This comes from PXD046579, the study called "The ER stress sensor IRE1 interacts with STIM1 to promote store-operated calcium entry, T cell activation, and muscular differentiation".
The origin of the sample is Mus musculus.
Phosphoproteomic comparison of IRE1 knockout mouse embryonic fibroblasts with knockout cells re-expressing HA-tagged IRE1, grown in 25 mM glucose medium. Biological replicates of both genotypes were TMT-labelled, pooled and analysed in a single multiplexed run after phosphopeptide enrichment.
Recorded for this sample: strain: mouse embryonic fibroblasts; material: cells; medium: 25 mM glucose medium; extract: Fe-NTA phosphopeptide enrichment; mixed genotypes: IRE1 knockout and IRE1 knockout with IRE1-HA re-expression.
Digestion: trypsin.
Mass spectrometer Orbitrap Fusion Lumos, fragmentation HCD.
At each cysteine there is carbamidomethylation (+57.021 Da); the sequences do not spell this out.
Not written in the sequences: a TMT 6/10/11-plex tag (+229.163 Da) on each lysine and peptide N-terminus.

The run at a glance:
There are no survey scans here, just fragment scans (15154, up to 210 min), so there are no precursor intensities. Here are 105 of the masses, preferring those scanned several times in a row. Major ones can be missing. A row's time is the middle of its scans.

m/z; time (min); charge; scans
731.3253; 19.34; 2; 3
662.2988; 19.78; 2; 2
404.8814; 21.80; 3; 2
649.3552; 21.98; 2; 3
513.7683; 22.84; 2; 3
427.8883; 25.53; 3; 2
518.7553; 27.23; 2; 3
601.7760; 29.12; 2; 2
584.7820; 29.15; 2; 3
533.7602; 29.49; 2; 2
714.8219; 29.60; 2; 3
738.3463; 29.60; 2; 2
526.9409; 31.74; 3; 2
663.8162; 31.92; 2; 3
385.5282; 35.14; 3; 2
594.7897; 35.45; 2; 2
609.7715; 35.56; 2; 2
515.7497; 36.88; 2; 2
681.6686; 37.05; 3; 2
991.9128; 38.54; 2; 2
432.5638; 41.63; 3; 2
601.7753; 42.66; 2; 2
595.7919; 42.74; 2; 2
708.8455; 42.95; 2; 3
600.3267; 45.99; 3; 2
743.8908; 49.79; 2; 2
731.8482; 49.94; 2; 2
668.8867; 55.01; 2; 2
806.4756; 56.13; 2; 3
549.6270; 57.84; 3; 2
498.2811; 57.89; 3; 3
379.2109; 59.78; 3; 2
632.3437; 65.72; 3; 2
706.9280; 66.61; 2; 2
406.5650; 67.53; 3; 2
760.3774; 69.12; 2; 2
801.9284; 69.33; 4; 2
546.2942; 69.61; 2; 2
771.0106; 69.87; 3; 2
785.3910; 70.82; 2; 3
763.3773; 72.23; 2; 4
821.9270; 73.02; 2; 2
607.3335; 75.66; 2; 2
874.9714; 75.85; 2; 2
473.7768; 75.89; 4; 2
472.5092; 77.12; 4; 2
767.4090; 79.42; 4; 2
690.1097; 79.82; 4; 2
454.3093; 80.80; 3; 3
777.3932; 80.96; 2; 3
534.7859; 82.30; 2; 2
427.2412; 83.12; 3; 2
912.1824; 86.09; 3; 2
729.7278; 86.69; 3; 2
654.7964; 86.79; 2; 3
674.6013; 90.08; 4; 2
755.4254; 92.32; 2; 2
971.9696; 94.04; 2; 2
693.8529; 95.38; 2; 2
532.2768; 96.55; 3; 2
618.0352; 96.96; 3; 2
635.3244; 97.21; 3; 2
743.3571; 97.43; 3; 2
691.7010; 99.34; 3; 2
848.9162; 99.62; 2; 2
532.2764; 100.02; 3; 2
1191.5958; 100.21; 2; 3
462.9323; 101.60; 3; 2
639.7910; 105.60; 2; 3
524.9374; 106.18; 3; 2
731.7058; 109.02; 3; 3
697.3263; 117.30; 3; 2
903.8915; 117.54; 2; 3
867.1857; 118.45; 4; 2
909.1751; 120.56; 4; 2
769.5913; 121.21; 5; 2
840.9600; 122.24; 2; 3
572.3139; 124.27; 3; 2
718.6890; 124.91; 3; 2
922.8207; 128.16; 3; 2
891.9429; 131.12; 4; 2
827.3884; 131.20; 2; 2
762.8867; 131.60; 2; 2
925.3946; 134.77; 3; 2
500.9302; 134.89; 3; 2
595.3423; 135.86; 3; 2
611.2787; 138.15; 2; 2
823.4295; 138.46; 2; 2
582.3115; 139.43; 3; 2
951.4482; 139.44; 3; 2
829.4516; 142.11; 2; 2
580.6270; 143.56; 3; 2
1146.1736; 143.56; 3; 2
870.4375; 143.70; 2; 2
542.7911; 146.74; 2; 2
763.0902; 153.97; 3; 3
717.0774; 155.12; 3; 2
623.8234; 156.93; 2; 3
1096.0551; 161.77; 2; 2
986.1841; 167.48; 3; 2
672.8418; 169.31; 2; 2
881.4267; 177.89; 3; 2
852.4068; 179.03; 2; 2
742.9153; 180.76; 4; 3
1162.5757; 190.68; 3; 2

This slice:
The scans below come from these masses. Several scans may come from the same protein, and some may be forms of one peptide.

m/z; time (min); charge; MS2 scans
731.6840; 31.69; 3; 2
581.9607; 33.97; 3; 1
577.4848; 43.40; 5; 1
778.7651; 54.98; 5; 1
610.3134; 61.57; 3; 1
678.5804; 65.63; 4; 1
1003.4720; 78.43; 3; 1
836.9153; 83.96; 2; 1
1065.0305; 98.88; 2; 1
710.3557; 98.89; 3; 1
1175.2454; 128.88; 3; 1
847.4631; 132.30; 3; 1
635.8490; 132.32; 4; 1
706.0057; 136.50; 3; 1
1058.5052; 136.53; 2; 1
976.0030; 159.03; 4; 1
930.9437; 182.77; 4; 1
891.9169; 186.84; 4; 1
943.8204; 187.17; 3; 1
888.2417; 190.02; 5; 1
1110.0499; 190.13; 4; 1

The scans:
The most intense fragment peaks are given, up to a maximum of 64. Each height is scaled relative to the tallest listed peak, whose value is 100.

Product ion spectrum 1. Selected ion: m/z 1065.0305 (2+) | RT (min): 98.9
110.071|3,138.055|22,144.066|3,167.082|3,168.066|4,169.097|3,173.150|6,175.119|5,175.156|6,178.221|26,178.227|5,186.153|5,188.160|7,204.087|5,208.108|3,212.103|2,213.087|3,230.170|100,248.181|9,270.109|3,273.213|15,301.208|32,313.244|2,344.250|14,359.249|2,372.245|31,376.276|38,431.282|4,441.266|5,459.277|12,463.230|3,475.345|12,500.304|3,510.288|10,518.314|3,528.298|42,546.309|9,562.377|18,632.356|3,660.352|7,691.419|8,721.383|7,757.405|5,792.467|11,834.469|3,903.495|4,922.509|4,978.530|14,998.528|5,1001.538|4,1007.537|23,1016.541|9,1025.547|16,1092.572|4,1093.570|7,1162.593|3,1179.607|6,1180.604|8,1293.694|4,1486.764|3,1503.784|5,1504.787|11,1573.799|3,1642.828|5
Ion assignments:
* 376.276 = y1
* 475.345 = y2
* 562.377 = y3
* 691.419 = y4
* 792.467 = y5
* 978.530 = y7
* 1092.572 = y8
* 1179.607 = y9
* 1503.784 = y12
* 301.208 = b1
* 372.245 = b2
* 459.277 = b3
* 359.249 = y1-17
* 903.495 = y6-18
* 1486.764 = y12-17
* 441.266 = b3-18
* 528.298 = b4-98
* 273.213 = a1
* 344.250 = a2
* 431.282 = a3
* 212.103 = int. PN
* 230.170 = tag ion
* 1180.604 = y9 13C
Assignment: AASS(ph)PNLSNGETESVK
Confidence: good
Alternatives: AASSPNLS(ph)NGETESVK [speculative]
Localization is not certain.

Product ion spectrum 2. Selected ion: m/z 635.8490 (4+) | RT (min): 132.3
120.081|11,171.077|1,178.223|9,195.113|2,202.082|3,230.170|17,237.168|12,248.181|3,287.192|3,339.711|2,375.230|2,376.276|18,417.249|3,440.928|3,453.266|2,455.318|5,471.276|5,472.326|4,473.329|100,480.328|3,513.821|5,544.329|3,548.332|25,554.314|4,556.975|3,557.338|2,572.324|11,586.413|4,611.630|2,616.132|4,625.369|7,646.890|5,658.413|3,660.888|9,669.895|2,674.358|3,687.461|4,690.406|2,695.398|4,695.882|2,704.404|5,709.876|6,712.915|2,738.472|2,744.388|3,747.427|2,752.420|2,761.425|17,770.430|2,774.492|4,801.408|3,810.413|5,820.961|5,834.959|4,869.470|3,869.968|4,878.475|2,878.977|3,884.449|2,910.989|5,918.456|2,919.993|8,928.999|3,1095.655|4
Ion assignments:
* 376.276 = y1
* 473.329 = y2
* 237.168 = y2^2
* 586.413 = y3
* 687.461 = y4
* 774.492 = y5
* 287.192 = b1
* 471.276 = b3
* 572.324 = b4
* 513.821 = b6^2
* 674.358 = b9^2
* 709.876 = b10^2
* 810.413 = b12^2
* 455.318 = y2-18
* 453.266 = b3-18
* 554.314 = b4-18
* 1095.655 = b7-98
* 548.332 = b7-98^2
* 625.369 = b9-98^2
* 660.888 = b10-98^2
* 704.404 = b11-98^2
* 744.388 = b11-18^2
* 761.425 = b12-98^2
* 801.408 = b12-18^2
* 834.959 = b13-98^2
* 878.475 = b14-98^2
* 918.456 = b14-18^2
* 928.999 = b15-98^2
* 544.329 = a4
* 202.082 = int. SN
* 120.081 = imm F
* 230.170 = tag ion
* 878.977 = b14-98^2 13C
Assignment: GPSTPKS(ph)PGASNFSTLPK
Confidence: firm

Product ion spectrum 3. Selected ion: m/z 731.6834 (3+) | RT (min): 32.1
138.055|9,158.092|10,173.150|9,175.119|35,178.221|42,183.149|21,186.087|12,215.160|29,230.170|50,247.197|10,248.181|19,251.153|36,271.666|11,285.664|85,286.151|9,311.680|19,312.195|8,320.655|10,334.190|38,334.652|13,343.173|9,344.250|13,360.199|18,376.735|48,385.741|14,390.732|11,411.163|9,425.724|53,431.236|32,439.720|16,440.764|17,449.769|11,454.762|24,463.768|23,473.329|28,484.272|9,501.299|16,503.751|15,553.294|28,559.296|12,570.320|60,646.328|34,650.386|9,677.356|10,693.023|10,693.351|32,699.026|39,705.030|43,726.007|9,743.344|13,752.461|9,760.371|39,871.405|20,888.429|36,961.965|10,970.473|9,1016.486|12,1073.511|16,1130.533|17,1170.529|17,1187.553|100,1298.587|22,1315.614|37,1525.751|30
Ion assignments:
* 175.119 = y1
* 360.199 = y3
* 431.236 = y4
* 559.296 = y5
* 646.328 = y6
* 760.371 = y7
* 888.429 = y8
* 1016.486 = y9
* 1073.511 = y10
* 1130.533 = y11
* 1187.553 = y12
* 1315.614 = y13
* 1525.751 = y15
* 501.299 = b2
* 251.153 = b2^2
* 334.652 = b3^2
* 439.720 = b5^2
* 503.751 = b6^2
* 158.092 = y1-17
* 286.151 = y2-17
* 343.173 = y3-17
* 743.344 = y7-17
* 871.405 = y8-17
* 1170.529 = y12-17
* 1298.587 = y13-17
* 484.272 = b2-17
* 570.320 = b3-98
* 285.664 = b3-98^2
* 334.190 = b4-98^2
* 390.732 = b5-98^2
* 454.762 = b6-98^2
* 699.026 = p-98^3
* 726.007 = p-17^3
* 186.087 = int. QG
* 230.170 = tag ion
Assignment: RDS(ph)PLQGGGQQNSQAGQR
Confidence: firm

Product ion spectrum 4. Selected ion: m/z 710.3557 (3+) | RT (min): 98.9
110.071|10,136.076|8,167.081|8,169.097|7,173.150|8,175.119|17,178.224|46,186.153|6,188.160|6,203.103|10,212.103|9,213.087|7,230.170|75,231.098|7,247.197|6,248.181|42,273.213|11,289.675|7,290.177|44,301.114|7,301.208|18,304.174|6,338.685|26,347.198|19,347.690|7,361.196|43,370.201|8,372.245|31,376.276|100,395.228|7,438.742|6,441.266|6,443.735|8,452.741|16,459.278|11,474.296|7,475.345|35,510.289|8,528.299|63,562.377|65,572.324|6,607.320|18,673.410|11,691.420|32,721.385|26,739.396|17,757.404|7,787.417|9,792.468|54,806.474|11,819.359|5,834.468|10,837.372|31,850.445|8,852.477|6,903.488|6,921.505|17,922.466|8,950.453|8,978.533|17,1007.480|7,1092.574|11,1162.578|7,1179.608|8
The same neutral mass as scan 1, at another charge and at about the same time. Shared peaks include scan 1's y1, y2, y3, y4, y5, y7, y8 and y9.
Ion assignments:
* 376.276 = y1
* 475.345 = y2
* 562.377 = y3
* 691.420 = y4
* 792.468 = y5
* 921.505 = y6
* 978.533 = y7
* 1092.574 = y8
* 1179.608 = y9
* 301.208 = b1
* 372.245 = b2
* 459.278 = b3
* 837.372 = b6
* 950.453 = b7
* 673.410 = y4-18
* 452.741 = y6-17^2
* 1162.578 = y9-17
* 441.266 = b3-18
* 528.299 = b4-98
* 739.396 = b6-98
* 819.359 = b6-18
* 852.477 = b7-98
* 273.213 = a1
* 922.466 = a7
* 203.103 = int. ET-28
* 212.103 = int. PN
* 213.087 = int. ET-18
* 231.098 = int. ET
* 301.114 = int. NGE
* 230.170 = tag ion
Assignment: AASS(ph)PNLSNGETESVK
Confidence: firm

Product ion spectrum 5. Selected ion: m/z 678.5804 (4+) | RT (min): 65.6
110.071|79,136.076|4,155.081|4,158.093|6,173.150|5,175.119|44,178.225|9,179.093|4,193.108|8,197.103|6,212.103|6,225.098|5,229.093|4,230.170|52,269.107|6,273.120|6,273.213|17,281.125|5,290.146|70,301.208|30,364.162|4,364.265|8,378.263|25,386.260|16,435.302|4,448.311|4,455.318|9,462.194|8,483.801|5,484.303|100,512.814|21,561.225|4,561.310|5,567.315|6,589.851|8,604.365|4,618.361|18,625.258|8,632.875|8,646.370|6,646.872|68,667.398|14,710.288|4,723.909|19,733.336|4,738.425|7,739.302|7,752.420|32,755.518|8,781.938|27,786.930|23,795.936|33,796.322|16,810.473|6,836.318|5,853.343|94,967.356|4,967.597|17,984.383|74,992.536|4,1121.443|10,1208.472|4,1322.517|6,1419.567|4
Ion assignments:
* 175.119 = y1
* 290.146 = y2
* 462.194 = y4
* 625.258 = y5
* 739.302 = y6
* 796.322 = y7
* 853.343 = y8
* 984.383 = y9
* 1121.443 = y10
* 561.225 = y10^2
* 1208.472 = y11
* 1322.517 = y13
* 1419.567 = y14
* 710.288 = y14^2
* 301.208 = b1
* 755.518 = b3
* 378.263 = b3^2
* 967.597 = b5
* 484.303 = b5^2
* 512.814 = b6^2
* 589.851 = b8^2
* 618.361 = b9^2
* 646.872 = b10^2
* 723.909 = b12^2
* 752.420 = b13^2
* 795.936 = b14^2
* 158.093 = y1-17
* 273.120 = y2-17
* 836.318 = y8-17
* 967.356 = y9-17
* 786.930 = b14-18^2
* 273.213 = a1
* 155.081 = int. GP
* 197.103 = int. SH-28
* 212.103 = int. GPG
* 225.098 = int. SH
* 229.093 = int. GGN
* 269.107 = int. HM
* 455.318 = int. PK
* 667.398 = int. PKPD
* 110.071 = imm H
* 136.076 = imm Y
* 230.170 = tag ion
Assignment: APKPDGPGGGPGGSHMGGNYGDDR
Confidence: firm

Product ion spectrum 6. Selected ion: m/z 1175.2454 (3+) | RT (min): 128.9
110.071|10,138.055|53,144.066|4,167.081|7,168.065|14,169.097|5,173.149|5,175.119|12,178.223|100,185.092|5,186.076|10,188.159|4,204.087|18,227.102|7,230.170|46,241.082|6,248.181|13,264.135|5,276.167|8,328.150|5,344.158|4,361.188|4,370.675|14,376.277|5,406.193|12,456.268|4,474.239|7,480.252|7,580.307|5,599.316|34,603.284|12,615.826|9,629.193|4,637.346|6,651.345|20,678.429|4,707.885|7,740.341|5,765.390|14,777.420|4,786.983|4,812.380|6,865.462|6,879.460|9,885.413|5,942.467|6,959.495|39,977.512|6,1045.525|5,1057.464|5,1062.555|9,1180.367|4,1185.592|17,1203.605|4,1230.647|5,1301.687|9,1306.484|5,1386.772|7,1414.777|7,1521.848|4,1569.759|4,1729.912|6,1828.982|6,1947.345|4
Ion assignments:
* 175.119 = y1
* 276.167 = y2
* 599.316 = y5
* 1057.464 = y9
* 1062.555 = b8
* 580.307 = b9^2
* 1230.647 = b10
* 615.826 = b10^2
* 1301.687 = b11
* 651.345 = b11^2
* 1414.777 = b12
* 707.885 = b12^2
* 879.460 = b16^2
* 765.390 = y7-98
* 959.495 = y9-98
* 480.252 = y9-98^2
* 1185.592 = y11-98
* 1569.759 = y15-98
* 1045.525 = b8-17
* 1386.772 = a12
* 328.150 = int. PET
* 344.158 = int. TGGQ
* 230.170 = tag ion
Assignment: AFRGQGSEPAAITGGQVGPETPEPPPS(ph)PPETR
Confidence: good

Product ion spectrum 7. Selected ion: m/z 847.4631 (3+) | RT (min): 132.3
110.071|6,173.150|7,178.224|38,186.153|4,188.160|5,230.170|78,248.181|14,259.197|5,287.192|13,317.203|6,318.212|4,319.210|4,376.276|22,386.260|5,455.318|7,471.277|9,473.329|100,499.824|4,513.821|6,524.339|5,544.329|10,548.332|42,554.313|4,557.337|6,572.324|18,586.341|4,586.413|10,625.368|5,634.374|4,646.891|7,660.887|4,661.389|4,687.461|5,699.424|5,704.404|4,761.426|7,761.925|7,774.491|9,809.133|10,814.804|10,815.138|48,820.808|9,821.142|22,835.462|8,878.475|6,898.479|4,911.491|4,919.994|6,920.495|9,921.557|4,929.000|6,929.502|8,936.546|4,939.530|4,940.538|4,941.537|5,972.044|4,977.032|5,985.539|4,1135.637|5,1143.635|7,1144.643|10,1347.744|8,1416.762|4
The same neutral mass as scan 2, in a different charge state and at about the same time. Shared peaks include that scan's b3, b4, b6^2, y1, y2, y3, y4 and y5.
Ion assignments:
* 376.276 = y1
* 473.329 = y2
* 586.413 = y3
* 687.461 = y4
* 774.491 = y5
* 921.557 = y6
* 1347.744 = y11
* 287.192 = b1
* 471.277 = b3
* 572.324 = b4
* 513.821 = b6^2
* 455.318 = y2-18
* 1416.762 = y12-98
* 554.313 = b4-18
* 548.332 = b7-98^2
* 625.368 = b9-98^2
* 660.887 = b10-98^2
* 704.404 = b11-98^2
* 761.426 = b12-98^2
* 878.475 = b14-98^2
* 929.000 = b15-98^2
* 985.539 = b16-98^2
* 259.197 = a1
* 544.329 = a4
* 814.804 = p-98^3
* 230.170 = tag ion
* 661.389 = b10-98^2 13C
* 761.925 = b12-98^2 13C
* 929.502 = b15-98^2 13C
Assignment: GPSTPKS(ph)PGASNFSTLPK
Confidence: firm

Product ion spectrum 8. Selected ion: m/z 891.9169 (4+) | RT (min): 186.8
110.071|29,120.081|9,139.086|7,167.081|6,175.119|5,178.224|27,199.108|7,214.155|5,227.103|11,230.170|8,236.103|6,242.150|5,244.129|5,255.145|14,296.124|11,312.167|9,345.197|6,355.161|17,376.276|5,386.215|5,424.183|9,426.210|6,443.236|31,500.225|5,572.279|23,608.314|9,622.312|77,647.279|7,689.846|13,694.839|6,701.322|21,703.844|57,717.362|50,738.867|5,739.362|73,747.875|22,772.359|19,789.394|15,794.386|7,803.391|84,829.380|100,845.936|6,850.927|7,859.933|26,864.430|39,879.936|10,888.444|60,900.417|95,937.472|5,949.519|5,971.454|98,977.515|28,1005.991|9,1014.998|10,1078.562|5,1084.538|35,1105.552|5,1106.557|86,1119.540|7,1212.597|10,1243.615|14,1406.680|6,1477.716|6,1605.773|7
Ion assignments:
* 175.119 = y1
* 386.215 = y4
* 443.236 = y5
* 572.279 = y6
* 701.322 = y7
* 772.359 = y8
* 829.380 = y9
* 900.417 = y10
* 971.454 = y11
* 1084.538 = y12
* 1212.597 = y13
* 345.197 = b1
* 717.362 = b5
* 864.430 = b6
* 977.515 = b7
* 1106.557 = b8
* 1243.615 = b9
* 622.312 = b9^2
* 1406.680 = b10
* 703.844 = b10^2
* 1477.716 = b11
* 739.362 = b11^2
* 1605.773 = b12
* 803.391 = b12^2
* 859.933 = b13^2
* 888.444 = b14^2
* 255.145 = y2-17
* 312.167 = y3-17
* 426.210 = y5-17
* 694.839 = b10-18^2
* 794.386 = b12-18^2
* 850.927 = b13-18^2
* 879.936 = b14-17^2
* 1014.998 = b17-98^2
* 949.519 = a7
* 1078.562 = a8
* 199.108 = int. PE-28
* 214.155 = int. QL-28
* 227.103 = int. PE
* 242.150 = int. QL
* 355.161 = int. PEQ
* 500.225 = int. HYAQ
* 110.071 = imm H
* 120.081 = imm F
* 230.170 = tag ion
Assignment: DSLGDFIEHYAQLGPSS(ph)PEQLAAGAEEGGGPR
Confidence: fair
Alternatives: DSLGDFIEHYAQLGPS(ph)SPEQLAAGAEEGGGPR [speculative]
Localization is not certain.

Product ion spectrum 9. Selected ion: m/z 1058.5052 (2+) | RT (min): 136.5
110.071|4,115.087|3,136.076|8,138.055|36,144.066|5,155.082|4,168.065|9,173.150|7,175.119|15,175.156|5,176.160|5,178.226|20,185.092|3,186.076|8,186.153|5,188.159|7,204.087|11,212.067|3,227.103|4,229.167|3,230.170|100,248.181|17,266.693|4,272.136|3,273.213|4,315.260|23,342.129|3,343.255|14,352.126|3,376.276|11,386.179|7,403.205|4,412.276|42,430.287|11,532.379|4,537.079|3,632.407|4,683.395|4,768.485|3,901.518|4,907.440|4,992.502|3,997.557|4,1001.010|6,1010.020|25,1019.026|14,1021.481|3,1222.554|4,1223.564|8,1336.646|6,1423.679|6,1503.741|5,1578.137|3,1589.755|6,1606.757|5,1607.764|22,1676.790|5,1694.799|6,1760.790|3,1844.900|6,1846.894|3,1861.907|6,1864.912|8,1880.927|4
Ion assignments:
* 175.119 = y1
* 403.205 = y3
* 907.440 = y7
* 1021.481 = y8
* 1222.554 = y10
* 1606.757 = y14
* 343.255 = b1
* 272.136 = y2-17
* 386.179 = y3-17
* 412.276 = b2-98
* 683.395 = b5-98
* 997.557 = b8-98
* 315.260 = a1
* 136.076 = imm Y
* 230.170 = tag ion
Assignment: IS(ph)PSSLSNNYNNINNR
Confidence: good

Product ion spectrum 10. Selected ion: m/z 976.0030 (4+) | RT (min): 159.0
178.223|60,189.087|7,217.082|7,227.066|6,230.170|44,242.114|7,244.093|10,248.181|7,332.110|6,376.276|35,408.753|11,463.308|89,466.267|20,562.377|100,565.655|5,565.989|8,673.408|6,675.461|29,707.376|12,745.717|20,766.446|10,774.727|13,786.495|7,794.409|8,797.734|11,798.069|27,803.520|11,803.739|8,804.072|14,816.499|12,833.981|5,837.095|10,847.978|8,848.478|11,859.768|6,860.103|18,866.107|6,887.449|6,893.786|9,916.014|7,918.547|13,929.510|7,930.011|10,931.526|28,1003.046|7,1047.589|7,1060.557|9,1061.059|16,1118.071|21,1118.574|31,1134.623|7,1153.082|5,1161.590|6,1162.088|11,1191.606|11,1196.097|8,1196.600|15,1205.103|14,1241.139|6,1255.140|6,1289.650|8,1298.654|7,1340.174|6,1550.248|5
Ion assignments:
* 376.276 = y1
* 463.308 = y2
* 562.377 = y3
* 675.461 = y4
* 803.520 = y5
* 918.547 = y6
* 1047.589 = y7
* 1134.623 = y8
* 816.499 = b3
* 408.753 = b3^2
* 931.526 = b4
* 466.267 = b4^2
* 673.408 = b6^2
* 766.446 = b7^2
* 847.978 = b8^2
* 565.655 = b8^3
* 929.510 = b9^2
* 1003.046 = b10^2
* 1060.557 = b11^2
* 707.376 = b11^3
* 1118.071 = b12^2
* 745.717 = b12^3
* 1161.590 = b13^2
* 774.727 = b13^3
* 1205.103 = b14^2
* 803.739 = b14^3
* 786.495 = y5-17
* 1153.082 = b13-17^2
* 1196.097 = b14-18^2
* 1196.600 = b14-17^2
* 1289.650 = b16-17^2
* 1340.174 = b17-17^2
* 189.087 = int. ST
* 217.082 = int. SE
* 244.093 = int. DQ
* 332.110 = int. SED
* 230.170 = tag ion
* 565.989 = b8^3 13C
* 804.072 = b14^3 13C
* 848.478 = b8^2 13C
* 930.011 = b9^2 13C
* 1061.059 = b11^2 13C
* 1118.574 = b12^2 13C
* 1162.088 = b13^2 13C
Assignment: NKDDGKWYYFDDSSVSTASEDQIVSK
Confidence: firm

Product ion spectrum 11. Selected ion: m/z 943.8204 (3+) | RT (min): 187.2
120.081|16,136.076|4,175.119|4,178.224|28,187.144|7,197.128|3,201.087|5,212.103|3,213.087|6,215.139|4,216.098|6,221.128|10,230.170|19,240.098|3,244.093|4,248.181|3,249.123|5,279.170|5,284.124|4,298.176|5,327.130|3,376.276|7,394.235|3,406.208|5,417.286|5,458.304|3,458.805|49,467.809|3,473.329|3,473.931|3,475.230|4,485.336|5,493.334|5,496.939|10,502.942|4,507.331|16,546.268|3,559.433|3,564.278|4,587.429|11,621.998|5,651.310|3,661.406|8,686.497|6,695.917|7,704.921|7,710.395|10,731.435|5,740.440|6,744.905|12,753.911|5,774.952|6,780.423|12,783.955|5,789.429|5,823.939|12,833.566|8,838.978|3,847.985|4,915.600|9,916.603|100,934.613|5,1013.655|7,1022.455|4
Ion assignments:
* 279.170 = y2
* 587.429 = b1
* 686.497 = b2
* 833.566 = b3
* 417.286 = b3^2
* 710.395 = b8^2
* 753.911 = b9^2
* 789.429 = b10^2
* 916.603 = b4-98
* 458.805 = b4-98^2
* 1013.655 = b5-98
* 507.331 = b5-98^2
* 661.406 = b8-98^2
* 704.921 = b9-98^2
* 744.905 = b9-18^2
* 740.440 = b10-98^2
* 780.423 = b10-18^2
* 783.955 = b11-98^2
* 823.939 = b11-18^2
* 847.985 = b12-98^2
* 559.433 = a1
* 187.144 = int. TL-28
* 197.128 = int. TL-18
* 201.087 = int. AE
* 212.103 = int. PN
* 215.139 = int. TL
* 216.098 = int. SQ
* 221.128 = int. TF-28
* 244.093 = int. AGD
* 249.123 = int. TF
* 406.208 = int. PPPN
* 564.278 = int. PPPNSA
* 120.081 = imm F
* 230.170 = tag ion
Assignment: KVFT(ph)PPPNSASQAGDAETLTFI
Confidence: firm

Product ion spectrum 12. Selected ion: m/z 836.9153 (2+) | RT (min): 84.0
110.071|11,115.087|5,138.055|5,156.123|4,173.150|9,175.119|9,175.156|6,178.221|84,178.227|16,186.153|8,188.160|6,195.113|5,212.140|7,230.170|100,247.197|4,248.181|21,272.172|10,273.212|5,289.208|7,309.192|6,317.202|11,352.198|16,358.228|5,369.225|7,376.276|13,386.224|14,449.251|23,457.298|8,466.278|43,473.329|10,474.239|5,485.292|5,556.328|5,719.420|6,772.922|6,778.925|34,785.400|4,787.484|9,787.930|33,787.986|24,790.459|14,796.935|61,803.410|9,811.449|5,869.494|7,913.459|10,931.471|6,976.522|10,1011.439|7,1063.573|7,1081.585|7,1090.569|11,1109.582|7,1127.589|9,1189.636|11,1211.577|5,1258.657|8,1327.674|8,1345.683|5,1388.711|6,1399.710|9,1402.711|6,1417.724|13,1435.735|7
Ion assignments:
* 175.119 = y1
* 272.172 = y2
* 369.225 = y3
* 466.278 = y4
* 719.420 = y7
* 790.459 = y8
* 976.522 = y10
* 1090.569 = y11
* 1189.636 = y12
* 317.202 = b1
* 1011.439 = b8
* 352.198 = y3-17
* 449.251 = y4-17
* 1258.657 = y13-98
* 386.224 = b2-98
* 485.292 = b3-98
* 785.400 = b6-98
* 913.459 = b8-98
* 1109.582 = b10-98
* 289.208 = a1
* 787.930 = p-98^2
* 230.170 = tag ion
Assignment: SS(ph)VNGEAGPVPPPR
Confidence: firm

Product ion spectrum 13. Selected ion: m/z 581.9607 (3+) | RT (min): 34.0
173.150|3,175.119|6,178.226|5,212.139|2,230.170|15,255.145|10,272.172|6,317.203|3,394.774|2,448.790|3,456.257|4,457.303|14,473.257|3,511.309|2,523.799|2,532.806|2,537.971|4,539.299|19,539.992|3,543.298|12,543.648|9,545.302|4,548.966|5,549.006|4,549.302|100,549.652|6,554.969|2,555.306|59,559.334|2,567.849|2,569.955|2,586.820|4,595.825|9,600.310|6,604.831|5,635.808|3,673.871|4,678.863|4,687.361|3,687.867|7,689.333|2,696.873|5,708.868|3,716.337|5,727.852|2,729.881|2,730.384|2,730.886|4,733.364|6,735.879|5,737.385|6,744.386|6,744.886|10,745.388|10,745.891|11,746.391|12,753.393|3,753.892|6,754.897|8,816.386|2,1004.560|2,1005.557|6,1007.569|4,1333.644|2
Ion assignments:
* 175.119 = y1
* 272.172 = y2
* 456.257 = y4
* 600.310 = y6
* 816.386 = y8
* 317.203 = b1
* 255.145 = y2-17
* 473.257 = b3-98
* 523.799 = b6-98^2
* 595.825 = b8-98^2
* 635.808 = b8-18^2
* 687.867 = b10-98^2
* 727.852 = b10-18^2
* 549.302 = p-98^3
* 230.170 = tag ion
Assignment: SS(ph)SKSEGSPSPR
Confidence: tentative
Alternatives: SSS(ph)KSEGSPSPR [tentative]
Localization is not certain.

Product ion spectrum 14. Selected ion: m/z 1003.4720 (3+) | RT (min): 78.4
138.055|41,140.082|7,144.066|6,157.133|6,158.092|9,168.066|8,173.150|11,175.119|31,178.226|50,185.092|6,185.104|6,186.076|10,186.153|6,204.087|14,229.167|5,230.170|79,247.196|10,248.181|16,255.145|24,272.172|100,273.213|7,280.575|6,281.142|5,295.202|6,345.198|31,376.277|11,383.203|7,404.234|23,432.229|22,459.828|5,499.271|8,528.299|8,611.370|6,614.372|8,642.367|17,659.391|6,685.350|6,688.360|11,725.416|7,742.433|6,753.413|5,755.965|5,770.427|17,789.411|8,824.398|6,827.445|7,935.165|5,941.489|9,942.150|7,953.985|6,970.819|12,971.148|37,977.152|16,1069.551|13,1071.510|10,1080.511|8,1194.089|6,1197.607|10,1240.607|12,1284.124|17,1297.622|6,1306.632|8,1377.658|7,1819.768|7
Ion assignments:
* 175.119 = y1
* 272.172 = y2
* 688.360 = y6
* 789.411 = y7
* 345.198 = b1
* 432.229 = b2
* 642.367 = b4
* 770.427 = b5
* 827.445 = b6
* 941.489 = b8
* 1069.551 = b9
* 1197.607 = b10
* 158.092 = y1-17
* 255.145 = y2-17
* 383.203 = y3-18
* 404.234 = a2
* 614.372 = a4
* 742.433 = a5
* 970.819 = p-98^3
* 230.170 = tag ion
* 971.148 = p-98^3 13C
Assignment: DSPLQGGGQQNSQAGQRNS(ph)TSSIEPR
Confidence: tentative
Alternatives: DSPLQGGGQQNS(ph)QAGQRNSTSSIEPR [speculative]
Localization is not certain.

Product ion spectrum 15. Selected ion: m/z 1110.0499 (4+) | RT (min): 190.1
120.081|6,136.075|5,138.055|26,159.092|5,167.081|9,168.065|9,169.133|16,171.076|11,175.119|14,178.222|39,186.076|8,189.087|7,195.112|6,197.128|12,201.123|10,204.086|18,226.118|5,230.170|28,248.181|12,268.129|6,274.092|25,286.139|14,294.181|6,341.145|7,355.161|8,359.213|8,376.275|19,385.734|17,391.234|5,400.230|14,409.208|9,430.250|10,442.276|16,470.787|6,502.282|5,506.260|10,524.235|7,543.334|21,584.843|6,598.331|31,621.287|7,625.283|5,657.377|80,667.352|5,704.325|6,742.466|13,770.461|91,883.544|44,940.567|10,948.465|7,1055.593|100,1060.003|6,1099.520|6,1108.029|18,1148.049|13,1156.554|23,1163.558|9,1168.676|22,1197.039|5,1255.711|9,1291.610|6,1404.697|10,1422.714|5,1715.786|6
Ion assignments:
* 175.119 = y1
* 400.230 = y3
* 598.331 = y5
* 359.213 = b1
* 430.250 = b2
* 543.334 = b3
* 657.377 = b4
* 770.461 = b5
* 883.544 = b6
* 940.567 = b7
* 1055.593 = b8
* 1168.676 = b9
* 1255.711 = b10
* 667.352 = y6-98
* 948.465 = y9-98
* 1163.558 = y11-98
* 1291.610 = y12-98
* 1404.697 = y13-98
* 1108.029 = y20-98^2
* 1156.554 = y21-98^2
* 1197.039 = y21-17^2
* 742.466 = a5
* 169.133 = int. PV-28
* 171.076 = int. ST-18
* 189.087 = int. ST
* 195.112 = int. PP
* 197.128 = int. PV
* 201.123 = int. IS
* 226.118 = int. PQ
* 286.139 = int. IGD
* 294.181 = int. PVP
* 391.234 = int. PVPP
* 409.208 = int. PPVD
* 506.260 = int. PPPVD
* 524.235 = int. PPVDD
* 621.287 = int. PPPVDD
* 625.283 = int. PPVDDT
* 159.092 = imm W
* 230.170 = tag ion
Assignment: EALNIIGDISTSTVSTPVPPPVDDTWLQNTSGHS(ph)PTPQR
Confidence: good

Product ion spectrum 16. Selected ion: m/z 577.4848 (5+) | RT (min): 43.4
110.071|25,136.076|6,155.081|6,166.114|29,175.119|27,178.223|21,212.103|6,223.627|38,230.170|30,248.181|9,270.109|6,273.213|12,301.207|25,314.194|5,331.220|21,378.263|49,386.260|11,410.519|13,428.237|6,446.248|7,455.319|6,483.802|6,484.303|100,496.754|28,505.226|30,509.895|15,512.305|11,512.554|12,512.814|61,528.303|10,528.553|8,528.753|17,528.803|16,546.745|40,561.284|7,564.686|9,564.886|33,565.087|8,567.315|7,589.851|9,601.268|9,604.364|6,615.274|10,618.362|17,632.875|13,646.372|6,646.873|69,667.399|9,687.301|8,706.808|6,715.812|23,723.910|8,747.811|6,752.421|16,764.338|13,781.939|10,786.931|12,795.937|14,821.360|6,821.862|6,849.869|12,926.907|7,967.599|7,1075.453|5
Against scan 5, the neutral mass is about 172.10 Da heavier. Recurring here: scan 5's b6^2, b8^2, b9^2, b10^2, b12^2, b13^2, b14^2 and y1.
Ion assignments:
* 175.119 = y1
* 331.220 = y2
* 166.114 = y2^2
* 446.248 = y3
* 223.627 = y3^2
* 505.226 = y9^2
* 747.811 = y14^2
* 301.207 = b1
* 378.263 = b3^2
* 967.599 = b5
* 484.303 = b5^2
* 512.814 = b6^2
* 589.851 = b8^2
* 618.362 = b9^2
* 646.873 = b10^2
* 723.910 = b12^2
* 752.421 = b13^2
* 795.937 = b14^2
* 314.194 = y2-17
* 428.237 = y3-18
* 601.268 = y5-17
* 764.338 = y6-17
* 715.812 = y14-64^2
* 786.931 = b14-18^2
* 273.213 = a1
* 564.686 = p-64^5
* 155.081 = int. GP
* 212.103 = int. GPG
* 270.109 = int. PDG
* 455.319 = int. PK
* 667.399 = int. PKPD
* 110.071 = imm H
* 136.076 = imm Y
* 230.170 = tag ion
Assignment: APKPDGPGGGPGGSHM(ox)GGNYGDDRR
Confidence: firm

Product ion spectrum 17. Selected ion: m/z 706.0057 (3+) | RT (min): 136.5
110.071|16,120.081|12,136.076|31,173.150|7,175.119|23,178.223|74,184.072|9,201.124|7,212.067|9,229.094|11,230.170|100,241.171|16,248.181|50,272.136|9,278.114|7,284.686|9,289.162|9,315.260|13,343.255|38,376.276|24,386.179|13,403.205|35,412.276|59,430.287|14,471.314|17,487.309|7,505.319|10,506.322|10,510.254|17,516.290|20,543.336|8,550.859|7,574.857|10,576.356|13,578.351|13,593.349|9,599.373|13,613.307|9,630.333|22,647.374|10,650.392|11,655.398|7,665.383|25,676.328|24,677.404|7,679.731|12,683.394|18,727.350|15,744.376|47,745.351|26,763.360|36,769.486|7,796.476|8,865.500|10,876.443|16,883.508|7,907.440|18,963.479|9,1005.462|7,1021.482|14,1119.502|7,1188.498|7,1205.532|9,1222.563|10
The same neutral mass as scan 9, at another charge and at about the same time. The peaks in common include scan 9's b1, y1, y3, y7, y8 and y10.
Ion assignments:
* 175.119 = y1
* 289.162 = y2
* 403.205 = y3
* 516.290 = y4
* 630.333 = y5
* 744.376 = y6
* 907.440 = y7
* 1021.482 = y8
* 1222.563 = y10
* 343.255 = b1
* 510.254 = b2
* 272.136 = y2-17
* 386.179 = y3-17
* 613.307 = y5-17
* 727.350 = y6-17
* 1205.532 = y10-17
* 412.276 = b2-98
* 676.328 = b4-18
* 683.394 = b5-98
* 763.360 = b5-18
* 796.476 = b6-98
* 876.443 = b6-18
* 883.508 = b7-98
* 963.479 = b7-18
* 315.260 = a1
* 201.124 = int. SL
* 229.094 = int. NN
* 278.114 = int. NY
* 136.076 = imm Y
* 230.170 = tag ion
Assignment: IS(ph)PSSLSNNYNNINNR
Confidence: firm

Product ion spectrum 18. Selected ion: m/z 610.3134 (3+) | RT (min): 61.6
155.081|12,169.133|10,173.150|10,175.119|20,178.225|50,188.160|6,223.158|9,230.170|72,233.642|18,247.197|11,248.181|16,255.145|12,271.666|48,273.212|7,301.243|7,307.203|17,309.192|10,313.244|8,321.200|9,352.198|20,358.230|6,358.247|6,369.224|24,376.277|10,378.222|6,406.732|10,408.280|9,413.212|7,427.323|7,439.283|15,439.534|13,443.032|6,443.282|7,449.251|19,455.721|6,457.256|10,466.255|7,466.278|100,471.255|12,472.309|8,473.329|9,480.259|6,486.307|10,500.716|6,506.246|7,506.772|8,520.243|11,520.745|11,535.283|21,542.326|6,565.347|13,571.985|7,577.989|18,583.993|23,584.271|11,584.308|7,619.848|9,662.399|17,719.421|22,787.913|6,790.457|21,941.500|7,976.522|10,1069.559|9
Relative to scan 12, this peptide measures about 156.10 Da heavier. The peaks in common include scan 12's y1, y3, y4, y7, y8 and y10.
Ion assignments:
* 175.119 = y1
* 369.224 = y3
* 466.278 = y4
* 233.642 = y4^2
* 565.347 = y5
* 662.399 = y6
* 719.421 = y7
* 790.457 = y8
* 976.522 = y10
* 455.721 = b6^2
* 520.243 = b7^2
* 584.271 = b9^2
* 255.145 = y2-17
* 352.198 = y3-17
* 449.251 = y4-17
* 542.326 = b3-98
* 271.666 = b3-98^2
* 321.200 = b4-98^2
* 378.222 = b5-98^2
* 406.732 = b6-98^2
* 941.500 = b7-98
* 471.255 = b7-98^2
* 506.772 = b8-98^2
* 1069.559 = b9-98
* 535.283 = b9-98^2
* 155.081 = int. GP
* 230.170 = tag ion
* 520.745 = b7^2 13C
Assignment: RSS(ph)VNGEAGPVPPPR
Confidence: good
Alternatives: RS(ph)SVNGEAGPVPPPR [speculative]
Localization is not certain.

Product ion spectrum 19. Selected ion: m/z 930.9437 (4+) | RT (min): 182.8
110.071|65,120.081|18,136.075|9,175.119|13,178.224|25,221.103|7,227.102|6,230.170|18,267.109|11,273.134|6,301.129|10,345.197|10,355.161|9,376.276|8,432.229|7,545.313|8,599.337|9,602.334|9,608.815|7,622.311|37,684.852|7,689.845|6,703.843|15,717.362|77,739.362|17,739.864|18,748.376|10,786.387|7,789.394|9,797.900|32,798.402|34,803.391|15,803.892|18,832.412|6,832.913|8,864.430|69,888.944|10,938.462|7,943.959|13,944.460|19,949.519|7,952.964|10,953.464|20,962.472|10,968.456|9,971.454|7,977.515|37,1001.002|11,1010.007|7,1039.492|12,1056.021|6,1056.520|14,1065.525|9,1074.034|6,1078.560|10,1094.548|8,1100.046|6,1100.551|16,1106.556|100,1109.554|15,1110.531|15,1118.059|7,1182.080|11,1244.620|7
Ion assignments:
* 175.119 = y1
* 599.337 = y6
* 1056.520 = y11
* 684.852 = y14^2
* 797.900 = y16^2
* 345.197 = b1
* 432.229 = b2
* 545.313 = b3
* 602.334 = b4
* 717.362 = b5
* 864.430 = b6
* 977.515 = b7
* 1106.556 = b8
* 622.311 = b9^2
* 703.843 = b10^2
* 739.362 = b11^2
* 803.391 = b12^2
* 968.456 = y10-17
* 1039.492 = y11-17
* 1109.554 = y12-18
* 1110.531 = y12-17
* 789.394 = y16-17^2
* 832.412 = y17-98^2
* 952.964 = y20-98^2
* 949.519 = a7
* 1078.560 = a8
* 227.102 = int. PE
* 267.109 = int. EH
* 273.134 = int. HY-28
* 301.129 = int. HY
* 355.161 = int. PEQ
* 110.071 = imm H
* 120.081 = imm F
* 136.075 = imm Y
* 230.170 = tag ion
* 739.864 = b11^2 13C
* 798.402 = y16^2 13C
* 803.892 = b12^2 13C
* 832.913 = y17-98^2 13C
* 953.464 = y20-98^2 13C
Assignment: DSLGDFIEHYAQLGPSS(ph)PEQLAAGAEEGGGPRR
Confidence: good

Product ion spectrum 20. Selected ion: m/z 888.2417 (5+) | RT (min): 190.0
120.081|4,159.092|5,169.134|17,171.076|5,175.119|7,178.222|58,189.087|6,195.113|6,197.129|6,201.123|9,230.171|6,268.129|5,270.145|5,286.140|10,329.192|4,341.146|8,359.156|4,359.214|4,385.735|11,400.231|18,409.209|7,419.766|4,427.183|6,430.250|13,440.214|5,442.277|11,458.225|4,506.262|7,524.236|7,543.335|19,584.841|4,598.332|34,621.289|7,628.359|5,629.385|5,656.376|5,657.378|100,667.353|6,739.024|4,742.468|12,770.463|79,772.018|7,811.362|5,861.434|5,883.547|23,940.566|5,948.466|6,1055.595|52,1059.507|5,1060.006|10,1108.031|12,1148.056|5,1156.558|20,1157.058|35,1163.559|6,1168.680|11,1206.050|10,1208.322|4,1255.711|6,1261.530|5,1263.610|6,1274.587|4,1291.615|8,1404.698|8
Same neutral mass as scan 15, in a different charge state and at about the same time. Recurring here: that scan's b6, b7, b8, b9, b10, y1, y3 and y5.
Ion assignments:
* 175.119 = y1
* 400.231 = y3
* 598.332 = y5
* 1261.530 = y11
* 359.214 = b1
* 430.250 = b2
* 543.335 = b3
* 657.378 = b4
* 770.463 = b5
* 883.547 = b6
* 940.566 = b7
* 1055.595 = b8
* 1168.680 = b9
* 1255.711 = b10
* 667.353 = y6-98
* 861.434 = y8-98
* 948.466 = y9-98
* 1163.559 = y11-98
* 1291.615 = y12-98
* 1404.698 = y13-98
* 1059.507 = y19-98^2
* 1108.031 = y20-98^2
* 1156.558 = y21-98^2
* 629.385 = a4
* 742.468 = a5
* 169.134 = int. PV-28
* 171.076 = int. ST-18
* 189.087 = int. ST
* 195.113 = int. PP
* 197.129 = int. PV
* 201.123 = int. IS
* 286.140 = int. IGD
* 409.209 = int. PPVD
* 427.183 = int. PVDD
* 506.262 = int. PPPVD
* 524.236 = int. PPVDD
* 621.289 = int. PPPVDD
* 159.092 = imm W
* 230.171 = tag ion
* 1060.006 = y19-98^2 13C
* 1157.058 = y21-98^2 13C
Assignment: EALNIIGDISTSTVSTPVPPPVDDTWLQNTSGHS(ph)PTPQR
Confidence: firm

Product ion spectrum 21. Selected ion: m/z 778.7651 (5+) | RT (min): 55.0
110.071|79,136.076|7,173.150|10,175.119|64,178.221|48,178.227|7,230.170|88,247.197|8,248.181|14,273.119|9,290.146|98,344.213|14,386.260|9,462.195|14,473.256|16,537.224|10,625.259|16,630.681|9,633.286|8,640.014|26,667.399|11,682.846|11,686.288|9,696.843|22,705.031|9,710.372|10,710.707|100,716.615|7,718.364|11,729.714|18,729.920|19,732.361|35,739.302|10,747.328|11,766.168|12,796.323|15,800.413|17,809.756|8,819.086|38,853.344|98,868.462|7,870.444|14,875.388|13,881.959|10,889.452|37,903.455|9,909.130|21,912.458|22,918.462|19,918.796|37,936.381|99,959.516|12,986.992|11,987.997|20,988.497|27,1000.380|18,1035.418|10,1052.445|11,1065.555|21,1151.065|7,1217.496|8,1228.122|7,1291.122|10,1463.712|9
Relative to scan 5, the neutral mass is about 1178.50 Da heavier. The peaks in common include that scan's y1, y2, y4, y5, y6, y7 and y8.
Ion assignments:
* 175.119 = y1
* 290.146 = y2
* 462.195 = y4
* 625.259 = y5
* 739.302 = y6
* 796.323 = y7
* 853.344 = y8
* 1000.380 = y9
* 344.213 = b1
* 473.256 = b2
* 633.286 = b3
* 747.328 = b4
* 875.388 = b5
* 1035.418 = b6
* 696.843 = b7^2
* 1463.712 = b8
* 732.361 = b8^2
* 959.516 = b10^2
* 640.014 = b10^3
* 1065.555 = b12^2
* 710.707 = b12^3
* 729.714 = b13^3
* 1228.122 = b17^2
* 819.086 = b17^3
* 870.444 = b19^3
* 889.452 = b20^3
* 918.462 = b21^3
* 273.119 = y2-17
* 936.381 = y9-64
* 1217.496 = y12-64
* 667.399 = int. PKPD
* 110.071 = imm H
* 136.076 = imm Y
* 230.170 = tag ion
* 918.796 = b21^3 13C
Assignment: NECNQCKAPKPDGPGGGPGGSHM(ox)GGNYGDDR
Confidence: firm

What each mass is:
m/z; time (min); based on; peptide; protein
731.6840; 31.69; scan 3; RDS(ph)PLQGGGQQNSQAGQR; Map4k4
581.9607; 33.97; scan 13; SS(ph)SKSEGSPSPR (site uncertain); Map4k4
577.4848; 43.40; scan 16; APKPDGPGGGPGGSHM(ox)GGNYGDDRR; Fus
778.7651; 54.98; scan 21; NECNQCKAPKPDGPGGGPGGSHM(ox)GGNYGDDR; Fus
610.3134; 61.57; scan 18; RSS(ph)VNGEAGPVPPPR (site uncertain); Ehbp1l1
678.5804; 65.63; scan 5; APKPDGPGGGPGGSHMGGNYGDDR; Fus
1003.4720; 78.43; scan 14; DSPLQGGGQQNSQAGQRNS(ph)TSSIEPR (site uncertain); Map4k4
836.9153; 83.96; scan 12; SS(ph)VNGEAGPVPPPR; Ehbp1l1
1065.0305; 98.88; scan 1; AASS(ph)PNLSNGETESVK (site uncertain); Map4k4
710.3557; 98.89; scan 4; AASS(ph)PNLSNGETESVK; Map4k4
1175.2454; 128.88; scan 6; AFRGQGSEPAAITGGQVGPETPEPPPS(ph)PPETR; Ehbp1l1
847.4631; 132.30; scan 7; GPSTPKS(ph)PGASNFSTLPK; Usp15
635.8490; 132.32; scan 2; GPSTPKS(ph)PGASNFSTLPK; Usp15
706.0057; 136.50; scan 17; IS(ph)PSSLSNNYNNINNR; Usp15
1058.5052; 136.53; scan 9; IS(ph)PSSLSNNYNNINNR; Usp15
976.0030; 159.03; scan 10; NKDDGKWYYFDDSSVSTASEDQIVSK; Usp15
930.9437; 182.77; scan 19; DSLGDFIEHYAQLGPSS(ph)PEQLAAGAEEGGGPRR; Purb
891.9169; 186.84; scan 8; DSLGDFIEHYAQLGPSS(ph)PEQLAAGAEEGGGPR (site uncertain); Purb
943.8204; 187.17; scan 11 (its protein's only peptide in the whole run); KVFT(ph)PPPNSASQAGDAETLTFI; Ift46 (rests on one peptide)
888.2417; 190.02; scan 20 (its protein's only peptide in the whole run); EALNIIGDISTSTVSTPVPPPVDDTWLQNTSGHS(ph)PTPQR; Dnm2 (rests on one peptide)
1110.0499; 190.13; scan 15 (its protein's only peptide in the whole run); EALNIIGDISTSTVSTPVPPPVDDTWLQNTSGHS(ph)PTPQR; Dnm2 (rests on one peptide)

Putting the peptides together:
- Scans 1, 3, 4, 13 and 14: 4 peptides of Mitogen-activated protein kinase kinase kinase kinase 4 (Map4k4, P97820). These scans cover residues 627-653, 699-710 and 792-807 of its 1233 residues.
- Scans 2, 7, 9, 10 and 17: 3 peptides of Ubiquitin carboxyl-terminal hydrolase 15 (Usp15, Q8R5H1). These scans cover residues 223-256 and 898-923 of its 981 residues.
- Scans 5, 16 and 21: 3 peptides of RNA-binding protein FUS (Fus, P56959). These scans cover residues 435-466 of its 518 residues.
- Scans 6, 12 and 18: 3 peptides of EH domain-binding protein 1-like protein 1 (Ehbp1l1, Q99MS7). These scans cover residues 258-289 and 1442-1456 of its 1716 residues.
- Scans 8 and 19: 2 peptides of Transcriptional regulator protein Pur-beta (Purb, O35295). These scans cover residues 97-129 of its 324 residues.